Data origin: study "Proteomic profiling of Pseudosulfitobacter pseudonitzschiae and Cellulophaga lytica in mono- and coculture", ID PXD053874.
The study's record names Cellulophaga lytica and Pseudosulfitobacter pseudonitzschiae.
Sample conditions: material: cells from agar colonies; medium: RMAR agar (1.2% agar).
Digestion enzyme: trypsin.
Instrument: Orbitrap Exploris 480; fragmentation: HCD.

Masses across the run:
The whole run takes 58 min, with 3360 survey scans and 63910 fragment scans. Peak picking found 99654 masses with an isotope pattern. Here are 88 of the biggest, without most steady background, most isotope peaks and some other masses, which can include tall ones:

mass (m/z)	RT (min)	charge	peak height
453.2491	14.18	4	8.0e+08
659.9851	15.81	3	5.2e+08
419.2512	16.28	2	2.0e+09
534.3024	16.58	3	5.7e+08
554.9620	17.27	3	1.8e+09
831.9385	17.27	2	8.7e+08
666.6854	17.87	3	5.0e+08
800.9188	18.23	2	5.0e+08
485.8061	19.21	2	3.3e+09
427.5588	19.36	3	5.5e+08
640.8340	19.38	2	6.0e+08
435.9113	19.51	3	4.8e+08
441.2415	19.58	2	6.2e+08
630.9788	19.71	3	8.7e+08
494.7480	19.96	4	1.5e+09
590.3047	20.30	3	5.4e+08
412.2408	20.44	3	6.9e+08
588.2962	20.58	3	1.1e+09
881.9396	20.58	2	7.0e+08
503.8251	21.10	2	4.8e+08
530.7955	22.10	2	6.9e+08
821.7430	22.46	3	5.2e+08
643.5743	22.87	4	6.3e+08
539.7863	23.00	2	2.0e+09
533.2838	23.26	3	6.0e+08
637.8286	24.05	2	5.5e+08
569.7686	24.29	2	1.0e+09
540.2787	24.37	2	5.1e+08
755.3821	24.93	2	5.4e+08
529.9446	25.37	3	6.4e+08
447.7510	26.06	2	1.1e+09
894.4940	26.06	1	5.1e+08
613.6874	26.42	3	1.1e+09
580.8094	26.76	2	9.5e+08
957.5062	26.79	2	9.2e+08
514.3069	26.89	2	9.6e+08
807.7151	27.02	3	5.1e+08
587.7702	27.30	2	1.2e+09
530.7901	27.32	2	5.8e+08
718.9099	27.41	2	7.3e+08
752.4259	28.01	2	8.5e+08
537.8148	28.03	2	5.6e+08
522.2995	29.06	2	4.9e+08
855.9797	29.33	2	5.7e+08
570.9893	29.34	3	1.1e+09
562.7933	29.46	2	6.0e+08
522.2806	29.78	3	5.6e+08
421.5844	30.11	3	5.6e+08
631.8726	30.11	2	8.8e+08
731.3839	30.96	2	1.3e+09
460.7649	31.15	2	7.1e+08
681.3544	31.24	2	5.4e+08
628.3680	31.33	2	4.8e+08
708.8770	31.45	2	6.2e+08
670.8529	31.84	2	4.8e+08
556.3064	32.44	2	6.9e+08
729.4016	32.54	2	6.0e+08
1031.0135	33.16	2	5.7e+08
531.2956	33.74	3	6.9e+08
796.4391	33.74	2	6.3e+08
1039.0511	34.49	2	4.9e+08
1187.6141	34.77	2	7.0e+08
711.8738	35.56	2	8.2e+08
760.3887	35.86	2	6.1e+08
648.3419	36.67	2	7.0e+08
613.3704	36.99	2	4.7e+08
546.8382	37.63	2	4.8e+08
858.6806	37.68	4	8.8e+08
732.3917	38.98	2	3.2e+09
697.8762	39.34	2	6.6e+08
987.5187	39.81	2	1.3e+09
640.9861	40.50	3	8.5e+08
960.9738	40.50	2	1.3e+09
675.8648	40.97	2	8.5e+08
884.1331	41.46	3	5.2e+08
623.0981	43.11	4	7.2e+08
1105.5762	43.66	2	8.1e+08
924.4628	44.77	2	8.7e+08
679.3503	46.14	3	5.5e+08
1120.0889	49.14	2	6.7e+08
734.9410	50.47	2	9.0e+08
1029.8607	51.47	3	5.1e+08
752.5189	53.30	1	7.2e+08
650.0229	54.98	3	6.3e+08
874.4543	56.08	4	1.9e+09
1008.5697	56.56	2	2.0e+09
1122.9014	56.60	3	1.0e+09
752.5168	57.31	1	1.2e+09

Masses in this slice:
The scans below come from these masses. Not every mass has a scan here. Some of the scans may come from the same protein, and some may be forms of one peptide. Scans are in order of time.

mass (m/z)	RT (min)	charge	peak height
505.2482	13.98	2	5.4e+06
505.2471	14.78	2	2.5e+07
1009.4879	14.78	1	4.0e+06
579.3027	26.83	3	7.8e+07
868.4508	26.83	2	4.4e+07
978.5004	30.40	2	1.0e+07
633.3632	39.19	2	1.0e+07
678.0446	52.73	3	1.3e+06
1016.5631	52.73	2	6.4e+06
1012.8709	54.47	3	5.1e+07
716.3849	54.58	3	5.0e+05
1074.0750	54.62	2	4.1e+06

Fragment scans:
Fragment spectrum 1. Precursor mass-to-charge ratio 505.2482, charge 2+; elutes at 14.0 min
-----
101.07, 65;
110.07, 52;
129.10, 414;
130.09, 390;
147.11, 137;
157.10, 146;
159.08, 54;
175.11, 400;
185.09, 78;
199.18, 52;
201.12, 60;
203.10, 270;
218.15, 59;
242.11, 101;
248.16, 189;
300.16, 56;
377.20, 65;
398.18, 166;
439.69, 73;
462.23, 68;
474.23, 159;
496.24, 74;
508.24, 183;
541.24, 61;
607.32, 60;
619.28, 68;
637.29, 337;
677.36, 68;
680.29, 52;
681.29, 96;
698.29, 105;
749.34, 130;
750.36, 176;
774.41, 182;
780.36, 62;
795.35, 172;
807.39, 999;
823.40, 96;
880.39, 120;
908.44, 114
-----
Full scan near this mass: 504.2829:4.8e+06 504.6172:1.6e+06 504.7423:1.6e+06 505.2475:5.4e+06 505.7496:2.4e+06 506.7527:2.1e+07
Fragment matches: 129.10 is y1-H2O | 130.09 is y1-NH3 | 147.11 is y1 | 159.08 is internal-TG | 175.11 is a2 | 185.09 is b2-H2O | 203.10 is b2 | 242.11 is b3-H2O | 248.16 is y2 | 300.16 is internal-GIE | 377.20 is y3 | 496.24 is precursor-H2O(2+) | 508.24 is y4 | 619.28 is y5-H2O | 637.29 is y5 | 807.39 is y7 | 908.44 is y8
Plausible peptides:
1. TTGIEMETK (prob. 0.99)
Source protein: Isocitrate dehydrogenase [NADP] (Celly_0015, F0RFA8)

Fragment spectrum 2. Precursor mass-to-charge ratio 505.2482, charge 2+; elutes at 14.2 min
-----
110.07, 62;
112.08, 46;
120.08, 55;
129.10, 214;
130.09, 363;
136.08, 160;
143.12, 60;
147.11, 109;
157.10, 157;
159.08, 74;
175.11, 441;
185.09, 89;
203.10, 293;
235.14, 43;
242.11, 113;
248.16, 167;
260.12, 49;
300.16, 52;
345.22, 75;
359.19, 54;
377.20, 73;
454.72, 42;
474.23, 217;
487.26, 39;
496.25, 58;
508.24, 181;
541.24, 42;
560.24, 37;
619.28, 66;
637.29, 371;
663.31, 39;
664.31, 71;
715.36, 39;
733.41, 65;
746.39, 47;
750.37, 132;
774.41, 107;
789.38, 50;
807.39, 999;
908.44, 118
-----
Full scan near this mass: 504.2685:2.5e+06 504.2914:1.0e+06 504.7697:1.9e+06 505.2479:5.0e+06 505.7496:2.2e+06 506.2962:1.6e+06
Same precursor as scan 1 and at about the same time. Shared peaks include scan 1's b2, y1, y2, y3, y4, y5, y7 and y8.
Fragment matches: 129.10 is y1-H2O | 130.09 is y1-NH3 | 147.11 is y1 | 159.08 is internal-TG | 175.11 is a2 | 185.09 is b2-H2O | 203.10 is b2 | 242.11 is b3-H2O | 248.16 is y2 | 260.12 is b3 | 300.16 is internal-GIE | 359.19 is y3-H2O | 377.20 is y3 | 454.72 is y8(2+) | 508.24 is y4 | 619.28 is y5-H2O | 637.29 is y5 | 750.37 is y6 | 789.38 is y7-H2O | 807.39 is y7 | 908.44 is y8
Plausible peptides:
1. TTGIEMETK (prob. 0.99)
Source protein: Isocitrate dehydrogenase [NADP] (Celly_0015, F0RFA8)

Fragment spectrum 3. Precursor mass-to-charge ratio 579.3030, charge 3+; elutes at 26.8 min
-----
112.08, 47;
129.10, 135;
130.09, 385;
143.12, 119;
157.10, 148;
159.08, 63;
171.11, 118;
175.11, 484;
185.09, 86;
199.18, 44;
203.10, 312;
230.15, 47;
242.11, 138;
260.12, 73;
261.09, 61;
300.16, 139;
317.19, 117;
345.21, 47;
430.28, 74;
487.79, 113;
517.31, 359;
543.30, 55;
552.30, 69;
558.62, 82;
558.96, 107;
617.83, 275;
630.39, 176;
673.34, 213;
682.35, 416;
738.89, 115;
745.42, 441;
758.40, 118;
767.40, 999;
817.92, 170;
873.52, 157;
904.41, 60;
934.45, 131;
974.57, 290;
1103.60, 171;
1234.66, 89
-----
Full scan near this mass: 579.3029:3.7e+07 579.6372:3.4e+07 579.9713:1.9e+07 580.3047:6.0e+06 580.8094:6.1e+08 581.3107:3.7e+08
Compared with scan 1, the neutral mass is about 726.41 Da heavier. Recurring here: that scan's b2. Shifted by that mass: scan 1's y1 to 873.52 (y8 here), y2 to 974.57 (y9 here), y3 to 1103.60 (y10 here), y4 to 1234.66 (y11 here).
Fragment matches: 143.12 is internal-GI-CO | 159.08 is internal-TG | 171.11 is internal-GI | 175.11 is a2 | 185.09 is b2-H2O | 203.10 is b2 | 230.15 is internal-TK | 242.11 is b3-H2O | 260.12 is b3 | 261.09 is internal-EM | 300.16 is internal-GIE | 317.19 is y3 | 430.28 is y4 | 487.79 is y9(2+) | 517.31 is y5 | 543.30 is y10-H2O(2+) | 552.30 is y10(2+) | 617.83 is y11(2+) | 630.39 is y6 | 673.34 is y12-H2O(2+) | 682.35 is y12(2+) | 738.89 is y13(2+) | 745.42 is y7 | 758.40 is y14-H2O(2+) | 767.40 is y14(2+) | 817.92 is y15(2+) | 873.52 is y8 | 974.57 is y9 | 1103.60 is y10 | 1234.66 is y11
Plausible peptides:
1. TTGIEMETKDISLAAR (prob. 0.99)
Source protein: Isocitrate dehydrogenase [NADP] (Celly_0015, F0RFA8)

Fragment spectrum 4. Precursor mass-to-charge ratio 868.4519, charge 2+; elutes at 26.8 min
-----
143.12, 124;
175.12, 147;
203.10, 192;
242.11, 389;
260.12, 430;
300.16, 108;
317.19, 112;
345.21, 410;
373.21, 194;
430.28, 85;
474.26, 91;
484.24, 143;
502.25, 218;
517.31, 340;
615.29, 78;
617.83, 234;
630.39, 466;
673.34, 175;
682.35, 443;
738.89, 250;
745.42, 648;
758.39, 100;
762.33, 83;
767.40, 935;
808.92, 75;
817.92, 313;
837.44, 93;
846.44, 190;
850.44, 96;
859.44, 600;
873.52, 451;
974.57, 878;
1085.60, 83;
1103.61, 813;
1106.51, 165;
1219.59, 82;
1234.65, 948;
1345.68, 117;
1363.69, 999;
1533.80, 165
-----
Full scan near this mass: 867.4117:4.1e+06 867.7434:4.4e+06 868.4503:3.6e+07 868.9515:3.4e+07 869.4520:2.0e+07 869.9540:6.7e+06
The same neutral mass as scan 3, in a different charge state and at about the same time. Shared peaks include that scan's y9, y10, y11, y11(2+), y12(2+), y13(2+), y14(2+) and y15(2+).
Fragment matches: 203.10 is b2 | 242.11 is b3-H2O | 260.12 is b3 | 300.16 is internal-GIE | 317.19 is y3 | 345.21 is a4 | 373.21 is b4 | 430.28 is y4 | 474.26 is a5 | 484.24 is b5-H2O | 502.25 is b5 | 517.31 is y5 | 615.29 is b6-H2O | 617.83 is y11(2+) | 630.39 is y6 | 673.34 is y12-H2O(2+) | 682.35 is y12(2+) | 738.89 is y13(2+) | 745.42 is y7 | 758.39 is y14-H2O(2+) | 762.33 is b7 | 767.40 is y14(2+) | 808.92 is y15-H2O(2+) | 817.92 is y15(2+) | 859.44 is precursor-H2O(2+) | 873.52 is y8 | 974.57 is y9 | 1085.60 is y10-H2O | 1103.61 is y10 | 1106.51 is b10 | 1219.59 is b11 | 1234.65 is y11 | 1345.68 is y12-H2O | 1363.69 is y12 | 1533.80 is y14
Plausible peptides:
1. TTGIEMETKDISLAAR (prob. 0.99)
Source protein: Isocitrate dehydrogenase [NADP] (Celly_0015, F0RFA8)

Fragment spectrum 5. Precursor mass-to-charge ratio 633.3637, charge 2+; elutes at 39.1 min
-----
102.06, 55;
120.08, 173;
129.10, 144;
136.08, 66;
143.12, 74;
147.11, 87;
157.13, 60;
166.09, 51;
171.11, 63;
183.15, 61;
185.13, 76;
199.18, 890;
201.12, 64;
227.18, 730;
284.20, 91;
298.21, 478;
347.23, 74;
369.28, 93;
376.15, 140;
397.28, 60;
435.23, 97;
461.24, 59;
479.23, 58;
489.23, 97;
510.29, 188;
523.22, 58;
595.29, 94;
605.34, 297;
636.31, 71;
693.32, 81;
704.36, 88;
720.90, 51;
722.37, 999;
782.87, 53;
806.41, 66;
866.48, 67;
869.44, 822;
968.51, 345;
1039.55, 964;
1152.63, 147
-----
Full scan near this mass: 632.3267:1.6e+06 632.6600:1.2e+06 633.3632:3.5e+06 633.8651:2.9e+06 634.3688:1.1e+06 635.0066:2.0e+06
Fragment matches: 120.08 is Imm-F | 129.10 is y1-H2O | 136.08 is Imm-Y | 143.12 is internal-AV-CO | 147.11 is y1 | 157.13 is internal-LA-CO | 171.11 is internal-AV | 185.13 is internal-LA | 199.18 is a2 | 201.12 is internal-LS | 227.18 is b2 | 284.20 is internal-LAV | 298.21 is b3 | 347.23 is y3 | 369.28 is a4 | 376.15 is internal-PDY | 397.28 is b4 | 435.23 is y7(2+) | 489.23 is internal-PDYL | 510.29 is y4 | 523.22 is internal-FPDY | 704.36 is y6-H2O | 722.37 is y6 | 869.44 is y7 | 968.51 is y8 | 1039.55 is y9 | 1152.63 is y10
Plausible peptides:
1. ILAVFPDYLSK (prob. 0.99)
Source protein: Isocitrate dehydrogenase [NADP] (Celly_0015, F0RFA8)

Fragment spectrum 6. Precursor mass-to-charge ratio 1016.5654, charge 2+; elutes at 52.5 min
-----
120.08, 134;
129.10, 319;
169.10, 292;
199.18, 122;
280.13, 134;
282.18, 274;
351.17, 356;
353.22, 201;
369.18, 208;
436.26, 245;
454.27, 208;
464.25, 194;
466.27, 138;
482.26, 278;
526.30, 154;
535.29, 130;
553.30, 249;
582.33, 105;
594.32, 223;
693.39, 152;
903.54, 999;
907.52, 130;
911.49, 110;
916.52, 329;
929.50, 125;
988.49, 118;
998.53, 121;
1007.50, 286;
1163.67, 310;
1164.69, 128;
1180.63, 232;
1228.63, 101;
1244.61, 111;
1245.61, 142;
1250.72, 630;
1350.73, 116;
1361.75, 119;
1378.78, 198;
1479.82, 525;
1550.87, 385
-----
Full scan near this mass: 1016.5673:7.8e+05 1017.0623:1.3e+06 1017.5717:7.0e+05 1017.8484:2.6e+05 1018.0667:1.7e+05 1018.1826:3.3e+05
Fragment matches: 120.08 is Imm-F | 129.10 is y1-H2O | 169.10 is internal-AP | 280.13 is b3-H2O | 282.18 is internal-PAL | 351.17 is b4-H2O | 353.22 is internal-APAL | 369.18 is b4 | 454.27 is a5 | 464.25 is b5-H2O | 466.27 is y4 | 482.26 is b5 | 535.29 is b6-H2O | 553.30 is b6 | 582.33 is internal-PALATQ | 594.32 is y5 | 693.39 is y6 | 903.54 is y8 | 907.52 is y17-H2O(2+) | 916.52 is y17(2+) | 1163.67 is y10 | 1250.72 is y11 | 1361.75 is y12-NH3 | 1378.78 is y12 | 1479.82 is y13 | 1550.87 is y14
Plausible peptides:
1. EAPALATQSFLPIVQAFTK (prob. 0.99)
Source protein: Isocitrate dehydrogenase [NADP] (Celly_0015, F0RFA8)

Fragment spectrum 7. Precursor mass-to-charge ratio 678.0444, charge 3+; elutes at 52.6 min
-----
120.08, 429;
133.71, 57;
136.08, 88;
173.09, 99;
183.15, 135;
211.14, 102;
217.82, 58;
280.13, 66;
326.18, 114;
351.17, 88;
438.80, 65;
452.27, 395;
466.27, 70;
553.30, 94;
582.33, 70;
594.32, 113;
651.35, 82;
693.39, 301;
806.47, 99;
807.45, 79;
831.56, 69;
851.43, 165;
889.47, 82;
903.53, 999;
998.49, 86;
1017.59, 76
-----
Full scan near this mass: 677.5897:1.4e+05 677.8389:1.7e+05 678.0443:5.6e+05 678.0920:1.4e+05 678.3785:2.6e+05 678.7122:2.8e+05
Same neutral mass as scan 6, in a different charge state and at about the same time. Recurring here: scan 6's b6, y4, y5, y6 and y8.
Fragment matches: 120.08 is Imm-F | 173.09 is a2 | 183.15 is internal-LP-CO | 211.14 is internal-LP | 280.13 is b3-H2O | 351.17 is b4-H2O | 452.27 is y8(2+) | 466.27 is y4 | 553.30 is b6 | 582.33 is internal-PALATQ | 594.32 is y5 | 693.39 is y6 | 806.47 is y7 | 851.43 is b9-H2O | 903.53 is y8 | 998.49 is b10-H2O
Plausible peptides:
1. EAPALATQSFLPIVQAFTK (prob. 0.90)
Source protein: Isocitrate dehydrogenase [NADP] (Celly_0015, F0RFA8)

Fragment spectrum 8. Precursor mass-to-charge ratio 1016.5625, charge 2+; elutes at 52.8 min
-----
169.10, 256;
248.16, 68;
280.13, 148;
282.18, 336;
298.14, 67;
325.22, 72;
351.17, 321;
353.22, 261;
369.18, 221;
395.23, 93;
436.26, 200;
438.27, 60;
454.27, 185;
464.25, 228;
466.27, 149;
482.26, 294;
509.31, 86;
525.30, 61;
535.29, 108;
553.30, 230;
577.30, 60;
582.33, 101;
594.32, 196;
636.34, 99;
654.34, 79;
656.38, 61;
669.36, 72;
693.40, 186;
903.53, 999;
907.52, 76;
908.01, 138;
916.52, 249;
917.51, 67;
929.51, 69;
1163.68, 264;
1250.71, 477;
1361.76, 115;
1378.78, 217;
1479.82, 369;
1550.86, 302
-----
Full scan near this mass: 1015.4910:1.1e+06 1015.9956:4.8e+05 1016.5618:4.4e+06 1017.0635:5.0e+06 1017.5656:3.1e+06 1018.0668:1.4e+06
Same neutral mass as scan 7, in a different charge state and at about the same time. Recurring here: scan 7's b6, y4, y5, y6 and y8.
Fragment matches: 169.10 is internal-AP | 248.16 is y2 | 280.13 is b3-H2O | 282.18 is internal-PAL | 298.14 is b3 | 351.17 is b4-H2O | 353.22 is internal-APAL | 369.18 is b4 | 395.23 is y3 | 438.27 is internal-PIVQ | 454.27 is a5 | 464.25 is b5-H2O | 466.27 is y4 | 482.26 is b5 | 509.31 is internal-PIVQA | 525.30 is a6 | 535.29 is b6-H2O | 553.30 is b6 | 577.30 is y5-NH3 | 582.33 is internal-PALATQ | 594.32 is y5 | 636.34 is b7-H2O | 654.34 is b7 | 656.38 is internal-PIVQAF | 693.40 is y6 | 903.53 is y8 | 907.52 is y17-H2O(2+) | 908.01 is y17-NH3(2+) | 916.52 is y17(2+) | 1163.68 is y10 | 1250.71 is y11 | 1361.76 is y12-NH3 | 1378.78 is y12 | 1479.82 is y13 | 1550.86 is y14
Plausible peptides:
1. EAPALATQSFLPIVQAFTK (prob. 0.99)
Source protein: Isocitrate dehydrogenase [NADP] (Celly_0015, F0RFA8)

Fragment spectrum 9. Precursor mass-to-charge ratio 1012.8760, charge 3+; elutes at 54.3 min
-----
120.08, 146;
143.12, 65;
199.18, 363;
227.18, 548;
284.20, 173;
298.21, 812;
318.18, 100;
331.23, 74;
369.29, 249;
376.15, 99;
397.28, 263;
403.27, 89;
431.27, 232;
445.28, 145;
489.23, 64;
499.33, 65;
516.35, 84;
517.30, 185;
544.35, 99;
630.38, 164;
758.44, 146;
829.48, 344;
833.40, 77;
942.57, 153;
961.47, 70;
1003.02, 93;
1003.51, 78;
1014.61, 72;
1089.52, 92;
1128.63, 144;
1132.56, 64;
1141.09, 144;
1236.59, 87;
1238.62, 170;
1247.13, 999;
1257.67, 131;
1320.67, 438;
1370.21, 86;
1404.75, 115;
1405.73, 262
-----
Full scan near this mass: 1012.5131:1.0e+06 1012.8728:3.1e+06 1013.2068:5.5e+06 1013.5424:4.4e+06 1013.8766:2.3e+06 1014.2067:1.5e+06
Against scan 5, the neutral mass is about 1770.89 Da heavier. The peaks in common include scan 5's b2, b3 and b4. Shifted by that mass, divided by the ion's charge: scan 5's y7(2+) to 1320.67 (y23(2+) here).
Fragment matches: 120.08 is Imm-F | 199.18 is a2 | 227.18 is b2 | 284.20 is internal-LAV | 298.21 is b3 | 318.18 is internal-AVF | 331.23 is y3 | 369.29 is a4 | 376.15 is internal-PDY | 397.28 is b4 | 431.27 is internal-LAVF | 516.35 is a5 | 517.30 is y5 | 544.35 is b5 | 630.38 is y6 | 758.44 is y7 | 829.48 is y8 | 942.57 is y9 | 1003.02 is y18(2+) | 1003.51 is b17-H2O(2+) | 1128.63 is y11 | 1132.56 is y20-NH3(2+) | 1141.09 is y20(2+) | 1238.62 is y22-NH3(2+) | 1247.13 is y22(2+) | 1257.67 is y12 | 1320.67 is y23(2+) | 1370.21 is y24(2+) | 1404.75 is y13 | 1405.73 is y25(2+)
Plausible peptides:
1. ILAVFPDYLSKEQQFEDALAQLGELAK (prob. 0.99)
Source protein: Isocitrate dehydrogenase [NADP] (Celly_0015, F0RFA8)

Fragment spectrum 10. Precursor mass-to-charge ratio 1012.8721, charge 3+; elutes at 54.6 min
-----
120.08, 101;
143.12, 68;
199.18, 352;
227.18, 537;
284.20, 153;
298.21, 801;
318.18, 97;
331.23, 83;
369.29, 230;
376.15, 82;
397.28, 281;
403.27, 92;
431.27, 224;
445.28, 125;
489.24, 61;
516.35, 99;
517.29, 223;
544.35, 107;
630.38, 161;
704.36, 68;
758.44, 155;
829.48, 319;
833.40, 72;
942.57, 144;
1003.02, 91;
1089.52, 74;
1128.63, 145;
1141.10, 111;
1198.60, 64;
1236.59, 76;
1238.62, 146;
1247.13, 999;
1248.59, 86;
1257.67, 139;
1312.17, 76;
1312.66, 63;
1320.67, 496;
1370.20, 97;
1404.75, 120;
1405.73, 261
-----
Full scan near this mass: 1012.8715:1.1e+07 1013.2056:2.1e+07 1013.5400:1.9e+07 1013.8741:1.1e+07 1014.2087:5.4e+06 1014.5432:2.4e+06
Same precursor as scan 9 and at about the same time. Recurring here: that scan's y12, y13, y18(2+), y20(2+), y22(2+), y23(2+), y24(2+) and y25(2+).
Fragment matches: 120.08 is Imm-F | 199.18 is a2 | 227.18 is b2 | 284.20 is internal-LAV | 298.21 is b3 | 318.18 is internal-AVF | 331.23 is y3 | 369.29 is a4 | 376.15 is internal-PDY | 397.28 is b4 | 431.27 is internal-LAVF | 489.24 is internal-PDYL | 516.35 is a5 | 517.29 is y5 | 544.35 is b5 | 630.38 is y6 | 704.36 is internal-PDYLSK | 758.44 is y7 | 829.48 is y8 | 942.57 is y9 | 1003.02 is y18(2+) | 1128.63 is y11 | 1141.10 is y20(2+) | 1198.60 is y21(2+) | 1238.62 is y22-NH3(2+) | 1247.13 is y22(2+) | 1257.67 is y12 | 1320.67 is y23(2+) | 1370.20 is y24(2+) | 1404.75 is y13 | 1405.73 is y25(2+)
Plausible peptides:
1. ILAVFPDYLSKEQQFEDALAQLGELAK (prob. 0.99)
Source protein: Isocitrate dehydrogenase [NADP] (Celly_0015, F0RFA8)

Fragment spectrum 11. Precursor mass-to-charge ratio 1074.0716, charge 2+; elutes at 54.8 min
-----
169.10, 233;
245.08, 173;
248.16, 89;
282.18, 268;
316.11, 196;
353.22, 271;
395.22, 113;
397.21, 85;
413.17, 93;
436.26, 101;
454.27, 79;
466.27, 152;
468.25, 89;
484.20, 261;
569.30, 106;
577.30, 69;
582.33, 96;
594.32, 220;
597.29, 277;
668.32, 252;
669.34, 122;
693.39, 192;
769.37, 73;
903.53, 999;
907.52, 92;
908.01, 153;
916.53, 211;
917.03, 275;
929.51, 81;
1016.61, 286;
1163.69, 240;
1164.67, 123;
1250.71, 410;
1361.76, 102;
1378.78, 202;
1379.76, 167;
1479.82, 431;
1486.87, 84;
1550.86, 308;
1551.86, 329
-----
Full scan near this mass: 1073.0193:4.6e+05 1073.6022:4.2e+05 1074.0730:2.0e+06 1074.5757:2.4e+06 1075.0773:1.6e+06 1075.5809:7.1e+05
Relative to scan 6, this peptide measures about 115.01 Da heavier. The peaks in common include scan 6's y6, y8, y10, y11, y12, y13, y14 and y17(2+). Moved by the same mass: that scan's b4 to 484.20 (b5 here), b5 to 597.29 (b6 here), b6 to 668.32 (b7 here).
Fragment matches: 169.10 is internal-AP | 245.08 is b2 | 248.16 is y2 | 282.18 is internal-PAL | 316.11 is b3 | 353.22 is internal-APAL | 395.22 is y3 | 413.17 is b4 | 454.27 is internal-PALAT | 466.27 is y4 | 484.20 is b5 | 569.30 is a6 | 577.30 is y5-NH3 | 582.33 is internal-PALATQ | 594.32 is y5 | 597.29 is b6 | 668.32 is b7 | 693.39 is y6 | 769.37 is b8 | 903.53 is y8 | 907.52 is y17-H2O(2+) | 908.01 is y17-NH3(2+) | 916.53 is y17(2+) | 917.03 is y17(2+) iso1 | 1016.61 is y9 | 1163.69 is y10 | 1250.71 is y11 | 1361.76 is y12-NH3 | 1378.78 is y12 | 1479.82 is y13 | 1550.86 is y14 | 1551.86 is y14 iso1
Plausible peptides:
1. DEAPALATQSFLPIVQAFTK (prob. 0.99)
Source protein: Isocitrate dehydrogenase [NADP] (Celly_0015, F0RFA8)

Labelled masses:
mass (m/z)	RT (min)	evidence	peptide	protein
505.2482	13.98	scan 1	TTGIEMETK	Isocitrate dehydrogenase [NADP] (F0RFA8)
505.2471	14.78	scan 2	TTGIEMETK	Isocitrate dehydrogenase [NADP] (F0RFA8)
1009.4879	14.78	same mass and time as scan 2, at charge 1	TTGIEMETK	Isocitrate dehydrogenase [NADP] (F0RFA8)
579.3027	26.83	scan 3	TTGIEMETKDISLAAR	Isocitrate dehydrogenase [NADP] (F0RFA8)
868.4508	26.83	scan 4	TTGIEMETKDISLAAR	Isocitrate dehydrogenase [NADP] (F0RFA8)
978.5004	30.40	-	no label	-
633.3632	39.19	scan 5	ILAVFPDYLSK	Isocitrate dehydrogenase [NADP] (F0RFA8)
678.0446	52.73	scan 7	EAPALATQSFLPIVQAFTK	Isocitrate dehydrogenase [NADP] (F0RFA8)
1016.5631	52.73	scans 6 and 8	EAPALATQSFLPIVQAFTK	Isocitrate dehydrogenase [NADP] (F0RFA8)
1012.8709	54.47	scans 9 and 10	ILAVFPDYLSKEQQFEDALAQLGELAK	Isocitrate dehydrogenase [NADP] (F0RFA8)
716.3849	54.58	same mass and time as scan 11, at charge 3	DEAPALATQSFLPIVQAFTK	Isocitrate dehydrogenase [NADP] (F0RFA8)
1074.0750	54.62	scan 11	DEAPALATQSFLPIVQAFTK	Isocitrate dehydrogenase [NADP] (F0RFA8)

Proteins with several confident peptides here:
- Scans 1, 2, 3, 4, 5, 6, 7, 8, 9, 10 and 11: 6 peptides of Isocitrate dehydrogenase [NADP] (Celly_0015, F0RFA8). These scans cover residues 10-72 of its 736 residues.